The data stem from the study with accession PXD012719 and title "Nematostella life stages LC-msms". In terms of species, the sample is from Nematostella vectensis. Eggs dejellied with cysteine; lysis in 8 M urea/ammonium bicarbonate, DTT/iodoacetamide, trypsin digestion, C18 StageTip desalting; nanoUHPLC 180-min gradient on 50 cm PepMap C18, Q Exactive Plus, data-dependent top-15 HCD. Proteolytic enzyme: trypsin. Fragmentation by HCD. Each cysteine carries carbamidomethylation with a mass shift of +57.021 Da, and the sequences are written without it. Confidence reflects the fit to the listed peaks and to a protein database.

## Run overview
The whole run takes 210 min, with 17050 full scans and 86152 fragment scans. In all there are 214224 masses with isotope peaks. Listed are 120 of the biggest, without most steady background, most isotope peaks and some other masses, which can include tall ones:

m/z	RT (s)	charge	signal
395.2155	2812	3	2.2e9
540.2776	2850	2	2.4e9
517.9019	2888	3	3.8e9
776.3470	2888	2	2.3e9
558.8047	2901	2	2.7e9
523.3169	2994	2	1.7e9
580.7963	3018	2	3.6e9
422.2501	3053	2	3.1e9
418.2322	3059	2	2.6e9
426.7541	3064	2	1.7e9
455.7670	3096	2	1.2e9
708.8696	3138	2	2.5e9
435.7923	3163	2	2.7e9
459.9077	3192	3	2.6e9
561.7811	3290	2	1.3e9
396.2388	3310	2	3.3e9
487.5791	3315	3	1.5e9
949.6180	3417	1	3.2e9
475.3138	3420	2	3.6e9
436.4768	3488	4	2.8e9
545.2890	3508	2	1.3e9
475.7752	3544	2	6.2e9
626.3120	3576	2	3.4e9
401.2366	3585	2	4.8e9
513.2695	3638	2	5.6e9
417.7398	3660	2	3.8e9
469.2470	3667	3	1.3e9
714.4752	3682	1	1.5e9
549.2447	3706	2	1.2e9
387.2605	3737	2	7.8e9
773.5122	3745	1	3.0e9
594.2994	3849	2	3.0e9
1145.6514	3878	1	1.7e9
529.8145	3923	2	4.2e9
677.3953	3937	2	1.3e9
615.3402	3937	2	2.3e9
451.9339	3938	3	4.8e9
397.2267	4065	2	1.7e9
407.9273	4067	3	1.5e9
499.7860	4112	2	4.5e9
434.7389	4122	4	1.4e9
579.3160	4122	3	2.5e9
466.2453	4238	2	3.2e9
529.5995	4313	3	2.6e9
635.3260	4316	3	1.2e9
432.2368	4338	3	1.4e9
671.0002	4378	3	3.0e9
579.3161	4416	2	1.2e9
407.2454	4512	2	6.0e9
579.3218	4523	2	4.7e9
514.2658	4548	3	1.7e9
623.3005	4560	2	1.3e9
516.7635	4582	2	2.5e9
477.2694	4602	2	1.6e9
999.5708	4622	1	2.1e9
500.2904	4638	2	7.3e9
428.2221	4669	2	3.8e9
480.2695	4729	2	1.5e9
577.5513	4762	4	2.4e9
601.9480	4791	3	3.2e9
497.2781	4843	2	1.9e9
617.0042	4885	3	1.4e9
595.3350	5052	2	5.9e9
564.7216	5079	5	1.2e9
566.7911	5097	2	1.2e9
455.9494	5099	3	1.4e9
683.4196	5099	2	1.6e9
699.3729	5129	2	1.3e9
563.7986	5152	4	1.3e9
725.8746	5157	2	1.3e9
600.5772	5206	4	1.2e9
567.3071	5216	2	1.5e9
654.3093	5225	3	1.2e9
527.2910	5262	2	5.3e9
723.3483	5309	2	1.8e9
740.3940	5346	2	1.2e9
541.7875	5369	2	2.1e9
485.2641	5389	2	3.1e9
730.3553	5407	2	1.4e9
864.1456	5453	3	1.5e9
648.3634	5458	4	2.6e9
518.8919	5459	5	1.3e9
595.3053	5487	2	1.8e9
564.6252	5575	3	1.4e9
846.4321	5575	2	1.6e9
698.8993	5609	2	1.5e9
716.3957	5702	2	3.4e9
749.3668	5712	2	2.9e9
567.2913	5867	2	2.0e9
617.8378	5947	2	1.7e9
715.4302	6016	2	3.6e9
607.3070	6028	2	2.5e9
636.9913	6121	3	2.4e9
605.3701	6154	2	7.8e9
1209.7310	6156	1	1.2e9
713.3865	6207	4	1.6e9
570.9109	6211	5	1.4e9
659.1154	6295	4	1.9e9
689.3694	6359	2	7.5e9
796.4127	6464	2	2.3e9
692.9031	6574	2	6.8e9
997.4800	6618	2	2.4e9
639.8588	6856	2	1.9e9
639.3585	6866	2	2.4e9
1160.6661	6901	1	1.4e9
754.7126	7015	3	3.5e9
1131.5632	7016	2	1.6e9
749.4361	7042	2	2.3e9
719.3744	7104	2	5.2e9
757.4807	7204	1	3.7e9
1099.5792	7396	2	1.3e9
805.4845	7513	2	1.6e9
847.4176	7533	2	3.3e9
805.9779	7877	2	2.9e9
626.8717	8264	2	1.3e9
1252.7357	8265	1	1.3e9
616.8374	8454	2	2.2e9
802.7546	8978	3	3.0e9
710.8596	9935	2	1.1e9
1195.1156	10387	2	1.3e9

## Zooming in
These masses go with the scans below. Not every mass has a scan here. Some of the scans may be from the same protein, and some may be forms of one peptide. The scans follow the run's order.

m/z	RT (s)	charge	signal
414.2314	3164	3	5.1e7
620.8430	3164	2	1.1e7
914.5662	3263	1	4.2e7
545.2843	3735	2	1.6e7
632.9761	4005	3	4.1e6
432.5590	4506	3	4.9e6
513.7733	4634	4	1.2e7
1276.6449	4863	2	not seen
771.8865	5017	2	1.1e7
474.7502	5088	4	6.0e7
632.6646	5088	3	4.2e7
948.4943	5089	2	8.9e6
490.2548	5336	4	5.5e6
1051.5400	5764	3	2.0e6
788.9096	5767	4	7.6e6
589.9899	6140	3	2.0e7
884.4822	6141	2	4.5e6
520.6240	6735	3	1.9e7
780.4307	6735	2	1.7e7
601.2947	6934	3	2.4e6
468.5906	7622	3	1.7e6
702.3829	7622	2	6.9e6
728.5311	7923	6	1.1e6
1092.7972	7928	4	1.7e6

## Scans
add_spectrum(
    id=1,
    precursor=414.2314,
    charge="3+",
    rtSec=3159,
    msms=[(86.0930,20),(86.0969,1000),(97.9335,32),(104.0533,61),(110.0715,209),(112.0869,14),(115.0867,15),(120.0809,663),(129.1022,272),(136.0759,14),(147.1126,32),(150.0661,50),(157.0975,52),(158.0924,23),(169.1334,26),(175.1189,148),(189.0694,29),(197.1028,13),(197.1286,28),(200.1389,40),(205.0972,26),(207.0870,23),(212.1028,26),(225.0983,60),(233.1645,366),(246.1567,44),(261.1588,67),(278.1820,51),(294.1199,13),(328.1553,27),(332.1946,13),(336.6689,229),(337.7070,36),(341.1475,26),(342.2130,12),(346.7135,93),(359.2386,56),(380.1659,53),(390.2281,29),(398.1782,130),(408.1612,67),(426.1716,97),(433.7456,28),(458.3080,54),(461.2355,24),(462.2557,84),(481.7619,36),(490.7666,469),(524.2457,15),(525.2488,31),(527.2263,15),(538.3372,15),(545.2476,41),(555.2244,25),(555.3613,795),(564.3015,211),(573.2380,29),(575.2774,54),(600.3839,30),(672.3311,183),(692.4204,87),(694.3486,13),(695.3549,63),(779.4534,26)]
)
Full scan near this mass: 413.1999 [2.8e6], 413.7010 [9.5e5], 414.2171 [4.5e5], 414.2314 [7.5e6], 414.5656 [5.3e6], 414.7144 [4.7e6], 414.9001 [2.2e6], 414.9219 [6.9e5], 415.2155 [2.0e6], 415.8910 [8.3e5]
Plausible peptides:
1. IFGGSSHPVLAR, 0.99
Peak identities: 86.0969 -> Imm-L/I, 110.0715 -> Imm-H, 112.0869 -> Imm-R-17, 120.0809 -> Imm-F, 158.0924 -> y1-17, 169.1334 -> int PV-28, 175.1189 -> y1, 197.1028 -> int SH-28, 197.1286 -> int PV, 205.0972 -> int FG, 207.0870 -> int SH-18, 225.0983 -> int SH, 233.1645 -> a2, 246.1567 -> y2, 261.1588 -> b2, 278.1820 -> y5^2, 342.2130 -> y3-17, 346.7135 -> y6^2, 359.2386 -> y3, 390.2281 -> y7^2, 433.7456 -> y8^2, 458.3080 -> y4, 462.2557 -> y9^2, 481.7619 -> y10-18^2, 490.7666 -> y10^2, 538.3372 -> y5-17, 555.3613 -> y5, 564.3015 -> y11^2, 692.4204 -> y6, 779.4534 -> y7

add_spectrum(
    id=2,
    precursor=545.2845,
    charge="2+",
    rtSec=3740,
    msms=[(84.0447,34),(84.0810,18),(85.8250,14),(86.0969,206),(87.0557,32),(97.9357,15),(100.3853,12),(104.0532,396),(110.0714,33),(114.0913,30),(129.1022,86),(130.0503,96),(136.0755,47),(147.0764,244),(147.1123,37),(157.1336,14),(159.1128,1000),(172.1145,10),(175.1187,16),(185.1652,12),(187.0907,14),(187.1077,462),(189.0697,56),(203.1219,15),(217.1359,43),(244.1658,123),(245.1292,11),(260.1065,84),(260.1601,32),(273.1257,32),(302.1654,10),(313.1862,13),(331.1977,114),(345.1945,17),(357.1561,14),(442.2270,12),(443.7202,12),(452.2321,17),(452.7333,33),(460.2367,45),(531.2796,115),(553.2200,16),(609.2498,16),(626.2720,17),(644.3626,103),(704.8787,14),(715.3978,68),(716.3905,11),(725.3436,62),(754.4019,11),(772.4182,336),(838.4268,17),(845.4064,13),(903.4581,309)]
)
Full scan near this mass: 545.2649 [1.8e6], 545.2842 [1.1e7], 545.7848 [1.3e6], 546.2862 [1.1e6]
Plausible peptides:
1. SVMGALAESPK, 0.99
Peak identities: 84.0447 -> Imm-E-18, 84.0810 -> Imm-K-17, 86.0969 -> Imm-L/I, 104.0532 -> Imm-M, 129.1022 -> y1-18, 147.1123 -> y1, 159.1128 -> a2, 187.1077 -> b2, 189.0697 -> int MG, 244.1658 -> y2, 260.1065 -> int MGA, 313.1862 -> y3-18, 331.1977 -> y3, 357.1561 -> b4-18, 442.2270 -> y4-18, 443.7202 -> y9-17^2, 452.2321 -> y9^2, 460.2367 -> y4, 531.2796 -> y5, 644.3626 -> y6, 715.3978 -> y7, 754.4019 -> y8-18, 772.4182 -> y8, 903.4581 -> y9

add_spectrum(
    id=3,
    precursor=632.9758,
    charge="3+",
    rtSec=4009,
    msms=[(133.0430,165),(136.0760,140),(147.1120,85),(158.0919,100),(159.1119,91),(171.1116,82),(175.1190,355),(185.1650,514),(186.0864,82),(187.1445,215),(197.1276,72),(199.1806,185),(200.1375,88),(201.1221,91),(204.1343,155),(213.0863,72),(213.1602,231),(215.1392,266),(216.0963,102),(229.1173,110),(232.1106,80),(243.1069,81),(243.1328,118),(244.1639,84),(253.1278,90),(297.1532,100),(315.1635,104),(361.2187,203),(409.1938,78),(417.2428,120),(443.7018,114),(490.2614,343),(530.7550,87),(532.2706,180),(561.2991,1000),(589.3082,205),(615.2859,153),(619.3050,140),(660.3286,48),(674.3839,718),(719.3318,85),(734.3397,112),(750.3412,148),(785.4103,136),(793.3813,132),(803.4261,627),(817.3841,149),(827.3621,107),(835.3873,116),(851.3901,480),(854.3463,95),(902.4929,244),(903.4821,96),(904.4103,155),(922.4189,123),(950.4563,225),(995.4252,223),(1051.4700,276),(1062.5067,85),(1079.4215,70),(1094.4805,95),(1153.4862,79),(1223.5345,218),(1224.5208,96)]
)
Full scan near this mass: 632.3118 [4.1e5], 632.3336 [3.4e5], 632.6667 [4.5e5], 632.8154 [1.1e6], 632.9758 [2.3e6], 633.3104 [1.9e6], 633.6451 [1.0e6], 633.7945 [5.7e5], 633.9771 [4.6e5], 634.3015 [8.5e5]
Plausible peptides:
1. KFSNQETCVEIAESVR, 0.99
Peak identities: 133.0430 -> Imm-C(cam), 158.0919 -> y1-17, 175.1190 -> y1, 201.1221 -> int VE-28, 215.1392 -> int EI-28, 229.1173 -> int VE, 243.1069 -> int NQ, 243.1328 -> int EI, 361.2187 -> y3, 409.1938 -> b7-18^2, 490.2614 -> y4, 561.2991 -> y5, 674.3839 -> y6, 734.3397 -> b6, 785.4103 -> y7-18, 803.4261 -> y7, 817.3841 -> b7-18, 835.3873 -> b7, 902.4929 -> y8, 995.4252 -> b8, 1094.4805 -> b9, 1223.5345 -> b10

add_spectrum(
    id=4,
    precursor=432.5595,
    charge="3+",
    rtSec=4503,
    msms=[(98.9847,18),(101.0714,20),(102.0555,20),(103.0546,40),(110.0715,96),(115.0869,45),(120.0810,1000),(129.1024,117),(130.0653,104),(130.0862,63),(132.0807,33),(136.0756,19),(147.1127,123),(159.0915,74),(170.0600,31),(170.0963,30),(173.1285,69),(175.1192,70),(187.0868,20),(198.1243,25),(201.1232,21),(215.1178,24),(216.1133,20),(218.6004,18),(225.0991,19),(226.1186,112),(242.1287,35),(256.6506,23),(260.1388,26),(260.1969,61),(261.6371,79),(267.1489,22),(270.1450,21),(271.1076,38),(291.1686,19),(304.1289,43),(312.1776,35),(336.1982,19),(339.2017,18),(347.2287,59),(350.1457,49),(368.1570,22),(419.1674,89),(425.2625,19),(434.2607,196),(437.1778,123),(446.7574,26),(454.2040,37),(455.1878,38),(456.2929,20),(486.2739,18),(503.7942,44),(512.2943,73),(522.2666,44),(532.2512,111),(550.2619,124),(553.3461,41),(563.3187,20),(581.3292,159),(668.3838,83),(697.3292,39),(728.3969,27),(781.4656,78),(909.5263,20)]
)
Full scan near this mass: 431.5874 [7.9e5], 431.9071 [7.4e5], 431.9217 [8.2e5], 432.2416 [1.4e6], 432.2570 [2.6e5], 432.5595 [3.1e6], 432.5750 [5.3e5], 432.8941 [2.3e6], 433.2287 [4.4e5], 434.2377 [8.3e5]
Plausible peptides:
1. ETHSIFFSSLK, 0.99
Peak identities: 102.0555 -> a1, 110.0715 -> Imm-H, 120.0810 -> Imm-F, 129.1024 -> y1-18, 130.0862 -> y1-17, 147.1127 -> y1, 173.1285 -> int SI-28, 201.1232 -> int SI, 225.0991 -> int HS, 260.1969 -> y2, 291.1686 -> y5^2, 347.2287 -> y3, 350.1457 -> b3-18, 368.1570 -> b3, 434.2607 -> y4, 437.1778 -> b4-18, 455.1878 -> b4, 550.2619 -> b5-18, 563.3187 -> y5-18, 581.3292 -> y5, 697.3292 -> b6-18, 728.3969 -> y6
Probably co-isolated: WTPQLGVSLHR (3+, m/z 431.91): 175.1192 -> y1, 312.1776 -> y2, 425.2625 -> y3, 512.2943 -> y4, 668.3838 -> y6, 781.4656 -> y7, 909.5263 -> y8

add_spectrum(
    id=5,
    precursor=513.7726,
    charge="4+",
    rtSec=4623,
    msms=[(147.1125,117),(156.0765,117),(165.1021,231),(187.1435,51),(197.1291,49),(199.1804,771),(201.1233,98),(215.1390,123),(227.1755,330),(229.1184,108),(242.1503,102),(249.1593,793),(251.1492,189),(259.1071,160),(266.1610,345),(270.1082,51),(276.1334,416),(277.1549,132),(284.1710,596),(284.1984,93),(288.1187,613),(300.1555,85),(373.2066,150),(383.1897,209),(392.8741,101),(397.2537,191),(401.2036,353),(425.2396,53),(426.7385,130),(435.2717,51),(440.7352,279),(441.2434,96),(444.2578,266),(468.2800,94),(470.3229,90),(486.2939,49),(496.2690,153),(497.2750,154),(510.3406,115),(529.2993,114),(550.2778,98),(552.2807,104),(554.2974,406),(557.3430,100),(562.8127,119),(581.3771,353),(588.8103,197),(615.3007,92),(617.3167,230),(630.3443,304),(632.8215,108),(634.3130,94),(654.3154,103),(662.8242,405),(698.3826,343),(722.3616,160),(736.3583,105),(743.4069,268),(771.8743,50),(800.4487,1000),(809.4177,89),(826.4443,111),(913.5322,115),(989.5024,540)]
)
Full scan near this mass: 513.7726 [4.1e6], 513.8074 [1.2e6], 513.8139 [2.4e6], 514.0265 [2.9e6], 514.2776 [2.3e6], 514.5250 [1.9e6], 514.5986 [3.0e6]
Plausible peptides:
1. RVTSIADHLNCGFALIHK, 0.90
Peak identities: 147.1125 -> y1, 266.1610 -> y2-18, 276.1334 -> int GFA, 284.1710 -> y2, 300.1555 -> int IAD, 373.2066 -> int TSIA, 397.2537 -> y3, 435.2717 -> int ALIH, 440.7352 -> b8^2, 444.2578 -> b4, 497.2750 -> b9^2, 510.3406 -> y4, 554.2974 -> b10^2, 557.3430 -> b5, 581.3771 -> y5, 634.3130 -> b11^2, 654.3154 -> b12-17^2, 662.8242 -> b12^2, 736.3583 -> b13^2, 743.4069 -> b7, 771.8743 -> b14^2

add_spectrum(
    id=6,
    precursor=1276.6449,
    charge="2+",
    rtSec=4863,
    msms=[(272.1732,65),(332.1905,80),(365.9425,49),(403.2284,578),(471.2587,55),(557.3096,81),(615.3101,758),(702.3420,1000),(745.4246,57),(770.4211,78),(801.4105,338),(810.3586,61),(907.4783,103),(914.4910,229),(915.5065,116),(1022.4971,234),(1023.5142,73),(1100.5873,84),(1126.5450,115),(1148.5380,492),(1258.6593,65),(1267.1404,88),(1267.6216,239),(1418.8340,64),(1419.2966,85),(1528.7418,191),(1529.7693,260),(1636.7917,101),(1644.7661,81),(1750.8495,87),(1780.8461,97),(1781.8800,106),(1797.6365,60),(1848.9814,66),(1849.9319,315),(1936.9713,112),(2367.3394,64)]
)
Plausible peptides:
1. WIKENVHDWQN(deam)SVIVSPDAGGAK via the M+1 peak, 0.70
2. WIKENVHDWQ(deam)NSVIVSPDAGGAK via the M+1 peak, 0.15
Peak identities, assuming the first: 272.1732 -> a2, 332.1905 -> y4, 403.2284 -> y5, 471.2587 -> int KENV, 557.3096 -> b4, 615.3101 -> y7, 702.3420 -> y8, 770.4211 -> b6, 801.4105 -> y9, 907.4783 -> b7, 914.4910 -> y10, 1022.4971 -> b8, 1100.5873 -> y12, 1126.5450 -> y21^2, 1267.1404 -> parent-18^2, 1267.6216 -> parent-17^2, 1529.7693 -> y15, 1644.7661 -> y16, 1750.8495 -> b14, 1781.8800 -> y17, 1849.9319 -> b15, 1936.9713 -> b16

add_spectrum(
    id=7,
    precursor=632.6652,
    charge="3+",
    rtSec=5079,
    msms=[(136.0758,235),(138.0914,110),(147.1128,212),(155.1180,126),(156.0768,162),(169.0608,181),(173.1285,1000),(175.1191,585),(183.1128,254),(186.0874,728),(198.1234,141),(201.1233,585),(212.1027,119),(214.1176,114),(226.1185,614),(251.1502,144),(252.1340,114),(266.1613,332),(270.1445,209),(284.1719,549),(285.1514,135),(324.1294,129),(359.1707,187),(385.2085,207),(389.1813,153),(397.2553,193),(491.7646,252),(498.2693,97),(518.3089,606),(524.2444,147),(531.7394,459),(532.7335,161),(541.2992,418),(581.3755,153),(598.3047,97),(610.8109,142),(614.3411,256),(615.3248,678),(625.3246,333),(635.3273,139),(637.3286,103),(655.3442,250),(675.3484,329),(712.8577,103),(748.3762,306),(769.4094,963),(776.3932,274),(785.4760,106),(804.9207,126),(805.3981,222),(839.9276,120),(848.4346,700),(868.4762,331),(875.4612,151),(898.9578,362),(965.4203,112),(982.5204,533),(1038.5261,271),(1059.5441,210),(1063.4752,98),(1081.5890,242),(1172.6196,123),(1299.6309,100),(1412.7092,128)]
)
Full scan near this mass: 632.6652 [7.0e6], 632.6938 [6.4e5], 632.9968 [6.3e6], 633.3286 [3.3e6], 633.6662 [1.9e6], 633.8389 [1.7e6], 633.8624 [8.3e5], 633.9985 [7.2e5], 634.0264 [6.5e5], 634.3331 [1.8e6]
Compared with scan 5, the neutral mass is about 156.09 Da lighter. Recurring here: that scan's y1, y2, y3 and y5.
Plausible peptides:
1. VTSIADHLNCGFALIHK, 0.99
Peak identities: 147.1128 -> y1, 173.1285 -> a2, 183.1128 -> b2-18, 201.1233 -> b2, 266.1613 -> y2-18, 270.1445 -> b3-18, 284.1719 -> y2, 324.1294 -> int ADH, 397.2553 -> y3, 581.3755 -> y5, 655.3442 -> y11^2, 712.8577 -> y12^2, 748.3762 -> y13^2, 804.9207 -> y14^2, 839.9276 -> y15-17^2, 848.4346 -> y15^2, 898.9578 -> y16^2, 1059.5441 -> y9, 1172.6196 -> y10

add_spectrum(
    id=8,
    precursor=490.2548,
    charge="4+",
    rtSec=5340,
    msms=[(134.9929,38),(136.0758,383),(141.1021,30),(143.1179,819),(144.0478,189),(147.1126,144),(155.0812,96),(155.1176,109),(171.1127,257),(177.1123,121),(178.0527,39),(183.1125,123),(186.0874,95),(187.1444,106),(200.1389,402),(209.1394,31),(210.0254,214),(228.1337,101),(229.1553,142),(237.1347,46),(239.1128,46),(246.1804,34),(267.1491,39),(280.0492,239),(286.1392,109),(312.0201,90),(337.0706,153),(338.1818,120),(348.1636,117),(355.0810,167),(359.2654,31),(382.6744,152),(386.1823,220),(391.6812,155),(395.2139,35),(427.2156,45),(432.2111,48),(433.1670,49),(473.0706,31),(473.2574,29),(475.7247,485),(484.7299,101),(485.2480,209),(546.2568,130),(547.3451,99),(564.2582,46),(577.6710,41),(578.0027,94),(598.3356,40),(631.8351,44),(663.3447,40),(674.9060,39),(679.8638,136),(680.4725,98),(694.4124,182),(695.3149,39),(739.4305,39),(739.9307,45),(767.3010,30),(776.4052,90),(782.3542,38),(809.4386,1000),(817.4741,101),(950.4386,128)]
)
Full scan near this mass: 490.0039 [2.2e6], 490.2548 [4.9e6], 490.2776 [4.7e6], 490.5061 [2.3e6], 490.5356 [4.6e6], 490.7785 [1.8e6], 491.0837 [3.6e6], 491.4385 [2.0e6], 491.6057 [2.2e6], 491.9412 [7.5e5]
Plausible peptides:
1. RTHNGESVSYLFTHVPL via the M+1 peak, 0.30
Peak identities: 136.0758 -> Imm-Y, 229.1553 -> y2, 338.1818 -> int THV, 348.1636 -> b6^2, 382.6744 -> b7-18^2, 386.1823 -> int FTH, 391.6812 -> b7^2, 395.2139 -> b3, 432.2111 -> b8-18^2, 475.7247 -> b9-18^2, 484.7299 -> b9^2, 485.2480 -> int FTHV, 631.8351 -> y11^2, 695.3149 -> b6, 782.3542 -> b7, 950.4386 -> b9-18

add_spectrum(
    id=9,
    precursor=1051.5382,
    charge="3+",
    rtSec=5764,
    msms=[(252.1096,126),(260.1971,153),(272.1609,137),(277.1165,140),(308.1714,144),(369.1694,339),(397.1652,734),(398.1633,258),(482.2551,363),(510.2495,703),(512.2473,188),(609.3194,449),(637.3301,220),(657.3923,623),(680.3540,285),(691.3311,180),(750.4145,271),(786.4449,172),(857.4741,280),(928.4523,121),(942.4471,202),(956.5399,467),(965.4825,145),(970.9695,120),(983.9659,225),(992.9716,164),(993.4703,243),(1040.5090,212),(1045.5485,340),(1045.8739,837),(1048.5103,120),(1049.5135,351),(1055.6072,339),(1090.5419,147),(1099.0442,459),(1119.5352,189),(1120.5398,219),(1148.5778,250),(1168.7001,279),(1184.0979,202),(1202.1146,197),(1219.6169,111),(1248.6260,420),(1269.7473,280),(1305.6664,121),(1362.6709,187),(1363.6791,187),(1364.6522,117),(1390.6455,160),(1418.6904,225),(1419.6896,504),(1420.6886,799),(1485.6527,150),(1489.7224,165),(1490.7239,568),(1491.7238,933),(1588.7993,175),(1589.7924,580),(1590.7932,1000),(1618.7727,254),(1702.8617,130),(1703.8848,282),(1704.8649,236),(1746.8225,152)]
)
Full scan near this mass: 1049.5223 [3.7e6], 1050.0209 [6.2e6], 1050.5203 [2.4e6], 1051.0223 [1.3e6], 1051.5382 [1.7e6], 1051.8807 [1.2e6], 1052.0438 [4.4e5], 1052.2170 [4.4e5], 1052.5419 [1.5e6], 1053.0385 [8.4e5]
Plausible peptides:
1. TAVIDHISHDVSDLDQHTLVVAEPSNVIK, 0.90
Peak identities: 260.1971 -> y2, 272.1609 -> b3, 482.2551 -> b5-18, 637.3301 -> b6, 657.3923 -> y6, 750.4145 -> b7, 786.4449 -> y7, 857.4741 -> y8, 942.4471 -> b17^2, 956.5399 -> y9, 983.9659 -> b18-18^2, 992.9716 -> b18^2, 993.4703 -> b18^2 M+1, 1040.5090 -> b19-18^2, 1045.5485 -> parent-18^3, 1045.8739 -> parent-17^3, 1049.5135 -> b19^2, 1055.6072 -> y10, 1090.5419 -> b20-17^2, 1099.0442 -> b20^2, 1148.5778 -> b21^2, 1168.7001 -> y11, 1184.0979 -> b22^2, 1202.1146 -> y22^2, 1248.6260 -> b23^2, 1269.7473 -> y12, 1362.6709 -> a13, 1363.6791 -> a13 M+1, 1390.6455 -> b13, 1618.7727 -> b15, 1746.8225 -> b16

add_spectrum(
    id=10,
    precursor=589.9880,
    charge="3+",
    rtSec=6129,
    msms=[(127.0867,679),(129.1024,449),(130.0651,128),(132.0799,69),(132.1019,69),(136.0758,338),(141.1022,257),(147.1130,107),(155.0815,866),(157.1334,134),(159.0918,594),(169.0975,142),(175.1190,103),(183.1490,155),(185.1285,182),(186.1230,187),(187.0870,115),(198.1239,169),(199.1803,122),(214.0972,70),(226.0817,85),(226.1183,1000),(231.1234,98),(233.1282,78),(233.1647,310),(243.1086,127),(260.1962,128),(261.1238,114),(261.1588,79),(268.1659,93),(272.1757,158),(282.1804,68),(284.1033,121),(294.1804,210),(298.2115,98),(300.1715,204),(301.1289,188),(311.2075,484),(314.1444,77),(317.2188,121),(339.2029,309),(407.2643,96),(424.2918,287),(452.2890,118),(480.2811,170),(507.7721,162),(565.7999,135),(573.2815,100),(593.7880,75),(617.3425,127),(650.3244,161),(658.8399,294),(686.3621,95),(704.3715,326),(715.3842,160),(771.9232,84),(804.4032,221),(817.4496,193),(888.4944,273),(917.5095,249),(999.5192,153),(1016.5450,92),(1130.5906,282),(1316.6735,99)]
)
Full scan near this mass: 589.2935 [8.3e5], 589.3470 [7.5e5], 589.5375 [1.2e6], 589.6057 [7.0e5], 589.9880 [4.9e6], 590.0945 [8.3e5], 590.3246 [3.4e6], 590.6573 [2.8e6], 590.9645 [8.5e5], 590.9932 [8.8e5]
Plausible peptides:
1. GPALLWNQALSHYGKI, 0.99
Peak identities: 127.0867 -> a2, 132.1019 -> y1, 136.0758 -> Imm-Y, 141.1022 -> int PA-28, 155.0815 -> b2, 157.1334 -> int AL-28, 159.0918 -> Imm-W, 169.0975 -> int PA, 185.1285 -> int AL, 186.1230 -> int GK, 198.1239 -> a3, 226.1183 -> b3, 243.1086 -> int NQ, 260.1962 -> y2, 272.1757 -> int LW-28, 282.1804 -> int PAL, 298.2115 -> int ALL, 300.1715 -> int LW, 301.1289 -> int WN, 311.2075 -> a4, 314.1444 -> int NQA, 317.2188 -> y3, 339.2029 -> b4, 424.2918 -> a5, 452.2890 -> b5, 480.2811 -> y4, 565.7999 -> y10^2, 617.3425 -> y5, 650.3244 -> y11-17^2, 658.8399 -> y11^2, 686.3621 -> y6-18, 704.3715 -> y6, 715.3842 -> y12^2, 771.9232 -> y13^2, 817.4496 -> y7, 888.4944 -> y8, 999.5192 -> y9-17, 1016.5450 -> y9, 1130.5906 -> y10, 1316.6735 -> y11

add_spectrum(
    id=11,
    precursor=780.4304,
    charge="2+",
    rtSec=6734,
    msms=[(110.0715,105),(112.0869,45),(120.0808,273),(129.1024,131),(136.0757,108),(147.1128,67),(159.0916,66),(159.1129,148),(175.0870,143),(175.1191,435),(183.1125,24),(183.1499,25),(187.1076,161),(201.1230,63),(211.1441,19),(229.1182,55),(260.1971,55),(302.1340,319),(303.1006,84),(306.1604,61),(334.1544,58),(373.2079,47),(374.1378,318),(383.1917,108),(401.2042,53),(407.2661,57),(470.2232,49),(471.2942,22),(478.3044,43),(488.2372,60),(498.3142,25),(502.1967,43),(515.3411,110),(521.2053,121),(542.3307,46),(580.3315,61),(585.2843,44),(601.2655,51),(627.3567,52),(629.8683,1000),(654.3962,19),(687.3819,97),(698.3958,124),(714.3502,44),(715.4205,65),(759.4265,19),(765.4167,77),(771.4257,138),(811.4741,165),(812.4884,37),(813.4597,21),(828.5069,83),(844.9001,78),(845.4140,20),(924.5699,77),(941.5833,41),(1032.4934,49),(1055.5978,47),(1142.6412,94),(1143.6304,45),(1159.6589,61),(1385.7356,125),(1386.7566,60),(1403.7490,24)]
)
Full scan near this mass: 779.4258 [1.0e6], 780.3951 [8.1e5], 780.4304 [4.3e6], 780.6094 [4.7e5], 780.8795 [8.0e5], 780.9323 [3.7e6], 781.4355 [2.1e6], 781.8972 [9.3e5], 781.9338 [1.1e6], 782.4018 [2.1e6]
Plausible peptides:
1. SVDVSMILAEAIRR, 0.99
Peak identities: 112.0869 -> Imm-R-17, 159.1129 -> a2, 175.1191 -> y1, 187.1076 -> b2, 302.1340 -> b3, 373.2079 -> a4, 383.1917 -> b4-18, 401.2042 -> b4, 470.2232 -> b5-18, 471.2942 -> y8^2, 488.2372 -> b5, 498.3142 -> y4-17, 515.3411 -> y4, 580.3315 -> y10^2, 601.2655 -> b6-18, 627.3567 -> y5-17, 629.8683 -> y11^2, 687.3819 -> y12^2, 698.3958 -> y6-17, 714.3502 -> b7-18, 715.4205 -> y6, 771.4257 -> parent-18^2, 811.4741 -> y7-17, 828.5069 -> y7, 924.5699 -> y8-17, 941.5833 -> y8, 1055.5978 -> y9-17, 1142.6412 -> y10-17, 1159.6589 -> y10, 1385.7356 -> b13

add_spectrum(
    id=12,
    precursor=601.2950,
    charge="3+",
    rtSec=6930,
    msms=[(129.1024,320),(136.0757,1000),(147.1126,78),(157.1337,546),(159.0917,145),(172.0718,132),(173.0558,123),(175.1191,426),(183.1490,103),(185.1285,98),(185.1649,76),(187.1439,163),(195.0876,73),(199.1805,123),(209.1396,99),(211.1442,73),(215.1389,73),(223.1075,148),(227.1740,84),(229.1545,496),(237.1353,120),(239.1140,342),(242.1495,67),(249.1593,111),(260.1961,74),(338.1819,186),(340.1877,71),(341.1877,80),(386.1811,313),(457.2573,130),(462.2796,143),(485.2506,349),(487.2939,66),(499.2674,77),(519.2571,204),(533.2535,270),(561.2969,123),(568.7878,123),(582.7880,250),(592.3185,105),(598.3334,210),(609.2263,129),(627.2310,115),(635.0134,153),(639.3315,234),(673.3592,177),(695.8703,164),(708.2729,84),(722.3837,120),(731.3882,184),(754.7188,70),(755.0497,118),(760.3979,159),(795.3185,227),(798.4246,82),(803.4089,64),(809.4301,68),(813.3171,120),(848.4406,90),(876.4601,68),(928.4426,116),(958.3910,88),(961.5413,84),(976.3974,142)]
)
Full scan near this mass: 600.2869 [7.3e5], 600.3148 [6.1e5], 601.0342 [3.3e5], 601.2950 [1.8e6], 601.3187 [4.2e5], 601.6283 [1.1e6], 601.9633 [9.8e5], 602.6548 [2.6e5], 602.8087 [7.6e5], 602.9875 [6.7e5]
Plausible peptides:
1. THN(deam)GESVSYLFTHVPL, 0.65
Peak identities: 136.0757 -> Imm-Y, 211.1442 -> y2-18, 229.1545 -> y2, 239.1140 -> b2, 338.1819 -> int THV, 386.1811 -> int FTH, 485.2506 -> int FTHV, 499.2674 -> int LFTH, 609.2263 -> b6-18, 627.2310 -> b6, 795.3185 -> b8-18, 958.3910 -> b9-18, 976.3974 -> b9

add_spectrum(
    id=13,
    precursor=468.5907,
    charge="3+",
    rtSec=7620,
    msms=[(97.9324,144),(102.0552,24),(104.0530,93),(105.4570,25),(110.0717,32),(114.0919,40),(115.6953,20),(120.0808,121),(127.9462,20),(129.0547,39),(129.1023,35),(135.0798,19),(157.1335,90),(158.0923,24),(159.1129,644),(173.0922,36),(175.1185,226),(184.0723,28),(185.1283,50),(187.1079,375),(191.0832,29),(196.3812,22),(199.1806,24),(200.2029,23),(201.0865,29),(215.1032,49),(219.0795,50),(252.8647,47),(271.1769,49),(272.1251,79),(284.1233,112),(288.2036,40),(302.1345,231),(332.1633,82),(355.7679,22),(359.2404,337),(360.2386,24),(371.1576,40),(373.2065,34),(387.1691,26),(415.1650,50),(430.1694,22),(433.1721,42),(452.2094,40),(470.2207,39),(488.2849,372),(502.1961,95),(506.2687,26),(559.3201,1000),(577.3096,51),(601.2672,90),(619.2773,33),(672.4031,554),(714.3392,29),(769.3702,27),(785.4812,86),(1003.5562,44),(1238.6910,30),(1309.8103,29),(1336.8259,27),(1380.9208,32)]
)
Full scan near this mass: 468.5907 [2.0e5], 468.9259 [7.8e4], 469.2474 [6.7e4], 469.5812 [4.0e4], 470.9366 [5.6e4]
Against scan 11, this peptide measures about 156.10 Da lighter. Recurring here: that scan's b2, b3 and y1. Moved by the same mass: scan 11's y4 to 359.2404 (y3 here), y6 to 559.3201 (y5 here), y7 to 672.4031 (y6 here), y8 to 785.4812 (y7 here), y10 to 1003.5562 (y9 here).
Plausible peptides:
1. SVDVSMILAEAIR, 0.99
Peak identities: 102.0552 -> Imm-E, 104.0530 -> Imm-M, 157.1335 -> int LA-28, 158.0923 -> y1-17, 159.1129 -> a2, 173.0922 -> int AE-28, 175.1185 -> y1, 185.1283 -> int LA, 187.1079 -> b2, 191.0832 -> int SM-28, 201.0865 -> int AE, 215.1032 -> int VD, 219.0795 -> int SM, 271.1769 -> y2-17, 272.1251 -> int AEA, 284.1233 -> b3-18, 288.2036 -> y2, 302.1345 -> b3, 332.1633 -> int SMI, 359.2404 -> y3, 433.1721 -> int DVSM, 470.2207 -> b5-18, 488.2849 -> y4, 559.3201 -> y5, 601.2672 -> b6-18, 619.2773 -> b6, 672.4031 -> y6, 785.4812 -> y7, 1003.5562 -> y9

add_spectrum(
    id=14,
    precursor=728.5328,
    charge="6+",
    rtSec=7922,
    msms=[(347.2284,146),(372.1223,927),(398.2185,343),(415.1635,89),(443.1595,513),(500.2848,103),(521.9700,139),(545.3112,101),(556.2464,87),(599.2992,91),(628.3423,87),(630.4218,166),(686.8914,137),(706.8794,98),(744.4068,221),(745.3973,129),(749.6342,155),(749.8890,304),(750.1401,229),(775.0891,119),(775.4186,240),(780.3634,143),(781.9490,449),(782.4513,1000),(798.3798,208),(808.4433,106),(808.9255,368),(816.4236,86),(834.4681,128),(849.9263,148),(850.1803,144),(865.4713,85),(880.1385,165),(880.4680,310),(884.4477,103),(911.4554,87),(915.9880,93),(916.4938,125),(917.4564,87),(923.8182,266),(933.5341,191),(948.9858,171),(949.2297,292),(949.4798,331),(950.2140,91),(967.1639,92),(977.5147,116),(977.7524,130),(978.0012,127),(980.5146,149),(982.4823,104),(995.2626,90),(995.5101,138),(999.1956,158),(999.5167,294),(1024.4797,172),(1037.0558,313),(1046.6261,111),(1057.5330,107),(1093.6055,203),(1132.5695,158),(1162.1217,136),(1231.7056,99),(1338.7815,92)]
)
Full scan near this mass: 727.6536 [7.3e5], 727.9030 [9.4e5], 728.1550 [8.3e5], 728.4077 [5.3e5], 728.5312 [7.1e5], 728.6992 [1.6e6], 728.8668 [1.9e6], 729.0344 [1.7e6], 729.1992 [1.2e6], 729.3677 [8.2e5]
Plausible peptides:
1. EEMAIFLHPESSPEMSEVHILETIEDIDRDKDGLISLK, 0.90
Peak identities: 347.2284 -> y3, 372.1223 -> b3-18, 398.2185 -> int FLH, 443.1595 -> b4-18, 556.2464 -> b5-18, 630.4218 -> y6, 686.8914 -> y12^2, 744.4068 -> y13^2, 775.0891 -> y20^3, 775.4186 -> y20^3 M+1, 808.9255 -> y14^2, 865.4713 -> y15^2, 880.1385 -> y23^3, 880.4680 -> y23^3 M+1, 915.9880 -> y16^2, 916.4938 -> y16^2 M+1, 923.8182 -> y24^3, 980.5146 -> y17^2, 999.1956 -> y26^3, 1037.0558 -> y18^2, 1093.6055 -> y19^2, 1132.5695 -> y30^3, 1162.1217 -> y20^2

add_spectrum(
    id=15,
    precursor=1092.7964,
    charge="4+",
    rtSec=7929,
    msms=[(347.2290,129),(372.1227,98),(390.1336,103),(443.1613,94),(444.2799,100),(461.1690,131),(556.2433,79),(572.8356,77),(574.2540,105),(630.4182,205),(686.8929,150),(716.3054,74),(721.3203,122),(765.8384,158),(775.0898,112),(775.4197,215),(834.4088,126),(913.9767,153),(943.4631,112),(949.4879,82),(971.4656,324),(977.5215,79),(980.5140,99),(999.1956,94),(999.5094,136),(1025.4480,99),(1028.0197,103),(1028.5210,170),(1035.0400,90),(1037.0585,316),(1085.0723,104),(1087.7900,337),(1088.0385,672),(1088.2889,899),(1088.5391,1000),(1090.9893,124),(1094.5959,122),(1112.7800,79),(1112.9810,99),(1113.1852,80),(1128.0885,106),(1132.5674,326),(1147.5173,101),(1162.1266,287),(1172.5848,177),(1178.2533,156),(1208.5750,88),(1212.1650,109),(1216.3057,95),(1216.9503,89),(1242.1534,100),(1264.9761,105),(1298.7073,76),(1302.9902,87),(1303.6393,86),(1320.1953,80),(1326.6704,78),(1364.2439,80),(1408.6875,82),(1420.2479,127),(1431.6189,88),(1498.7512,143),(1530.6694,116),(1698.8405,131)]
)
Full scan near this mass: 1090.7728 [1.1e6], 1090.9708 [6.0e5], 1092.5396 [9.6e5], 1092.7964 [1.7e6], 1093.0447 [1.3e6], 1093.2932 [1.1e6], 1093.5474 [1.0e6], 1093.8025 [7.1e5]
Plausible peptides:
1. EEMAIFLHPESSPEMSEVHILETIEDIDRDKDGLISLK via the M+2 peak, 0.90
Peak identities: 347.2290 -> y3, 372.1227 -> b3-18, 390.1336 -> b3, 443.1613 -> b4-18, 461.1690 -> b4, 556.2433 -> b5-18, 572.8356 -> y10^2, 574.2540 -> b5, 630.4182 -> y6, 686.8929 -> y12^2, 721.3203 -> b6, 775.0898 -> y20^3, 775.4197 -> y20^3 M+1, 834.4088 -> b7, 971.4656 -> b8, 980.5140 -> y17^2, 1037.0585 -> y18^2, 1087.7900 -> parent-18^4, 1088.0385 -> parent-17^4, 1088.2889 -> parent-17^4 M+1, 1088.5391 -> parent-17^4 M+2, 1090.9893 -> b19^2, 1132.5674 -> y30^3, 1147.5173 -> b20^2, 1162.1266 -> y20^2, 1178.2533 -> y31^3, 1264.9761 -> y33^3

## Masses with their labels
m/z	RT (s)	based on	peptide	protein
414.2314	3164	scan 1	IFGGSSHPVLAR	ribose-phosphate diphosphokinase (A7RNC7)
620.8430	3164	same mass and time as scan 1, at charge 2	IFGGSSHPVLAR	ribose-phosphate diphosphokinase (A7RNC7)
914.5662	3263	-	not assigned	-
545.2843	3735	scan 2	SVMGALAESPK	ATP synthase YMF19-like N-terminal domain-containing protein (A7RRS9)
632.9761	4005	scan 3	KFSNQETCVEIAESVR	ribose-phosphate diphosphokinase (A7RNC7)
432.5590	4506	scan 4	ETHSIFFSSLK	Dolichyl-diphosphooligosaccharide--protein glycosyltransferase 48 kDa subunit (A7S5W3)
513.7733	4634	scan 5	RVTSIADHLNCGFALIHK	ribose-phosphate diphosphokinase (A7RNC7)
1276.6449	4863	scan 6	WIKENVHDWQN(deam)SVIVSPDAGGAK via the M+1 peak (uncertain)	ribose-phosphate diphosphokinase (A7RNC7)
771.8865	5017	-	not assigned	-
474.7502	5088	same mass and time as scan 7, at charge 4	VTSIADHLNCGFALIHK	ribose-phosphate diphosphokinase (A7RNC7)
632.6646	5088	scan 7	VTSIADHLNCGFALIHK	ribose-phosphate diphosphokinase (A7RNC7)
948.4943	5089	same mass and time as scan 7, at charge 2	VTSIADHLNCGFALIHK	ribose-phosphate diphosphokinase (A7RNC7)
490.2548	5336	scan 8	RTHNGESVSYLFTHVPL via the M+1 peak (only a guess)	ribose-phosphate diphosphokinase (A7RNC7), if the peptide is right
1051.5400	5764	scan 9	TAVIDHISHDVSDLDQHTLVVAEPSNVIK	Dolichyl-diphosphooligosaccharide--protein glycosyltransferase 48 kDa subunit (A7S5W3)
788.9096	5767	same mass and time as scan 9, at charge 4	TAVIDHISHDVSDLDQHTLVVAEPSNVIK	Dolichyl-diphosphooligosaccharide--protein glycosyltransferase 48 kDa subunit (A7S5W3)
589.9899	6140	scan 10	GPALLWNQALSHYGKI	ATP synthase YMF19-like N-terminal domain-containing protein (A7RRS9)
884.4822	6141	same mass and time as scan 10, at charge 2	GPALLWNQALSHYGKI	ATP synthase YMF19-like N-terminal domain-containing protein (A7RRS9)
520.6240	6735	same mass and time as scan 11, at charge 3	SVDVSMILAEAIRR	ribose-phosphate diphosphokinase (A7RNC7)
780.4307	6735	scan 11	SVDVSMILAEAIRR	ribose-phosphate diphosphokinase (A7RNC7)
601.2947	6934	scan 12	THN(deam)GESVSYLFTHVPL (uncertain)	ribose-phosphate diphosphokinase (A7RNC7), if the peptide is right
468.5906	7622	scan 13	SVDVSMILAEAIR	ribose-phosphate diphosphokinase (A7RNC7)
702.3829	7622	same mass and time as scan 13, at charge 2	SVDVSMILAEAIR	ribose-phosphate diphosphokinase (A7RNC7)
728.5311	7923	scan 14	EEMAIFLHPESSPEMSEVHILETIEDIDRDKDGLISLK	Reticulocalbin-3 (A7SKE6)
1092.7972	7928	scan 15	EEMAIFLHPESSPEMSEVHILETIEDIDRDKDGLISLK via the M+2 peak	Reticulocalbin-3 (A7SKE6)

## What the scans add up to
- Scans 1, 3, 5, 6, 7, 11 and 13: 7 peptides of ribose-phosphate diphosphokinase (NEMVEDRAFT_v1g180130, A7RNC7). These scans cover residues 6-17, 34-49, 154-194 and 289-302 of its 318 residues. Scans 8 and 12 may belong here too.
- Scans 2 and 10: 2 peptides of ATP synthase YMF19-like N-terminal domain-containing protein (NEMVEDRAFT_v1g201160, A7RRS9). These scans cover residues 45-55 and 62-77 of its 77 residues.
- Scans 4 and 9: 2 peptides of Dolichyl-diphosphooligosaccharide--protein glycosyltransferase 48 kDa subunit (NEMVEDRAFT_v1g186036, A7S5W3). These scans cover residues 41-51 and 137-165 of its 442 residues.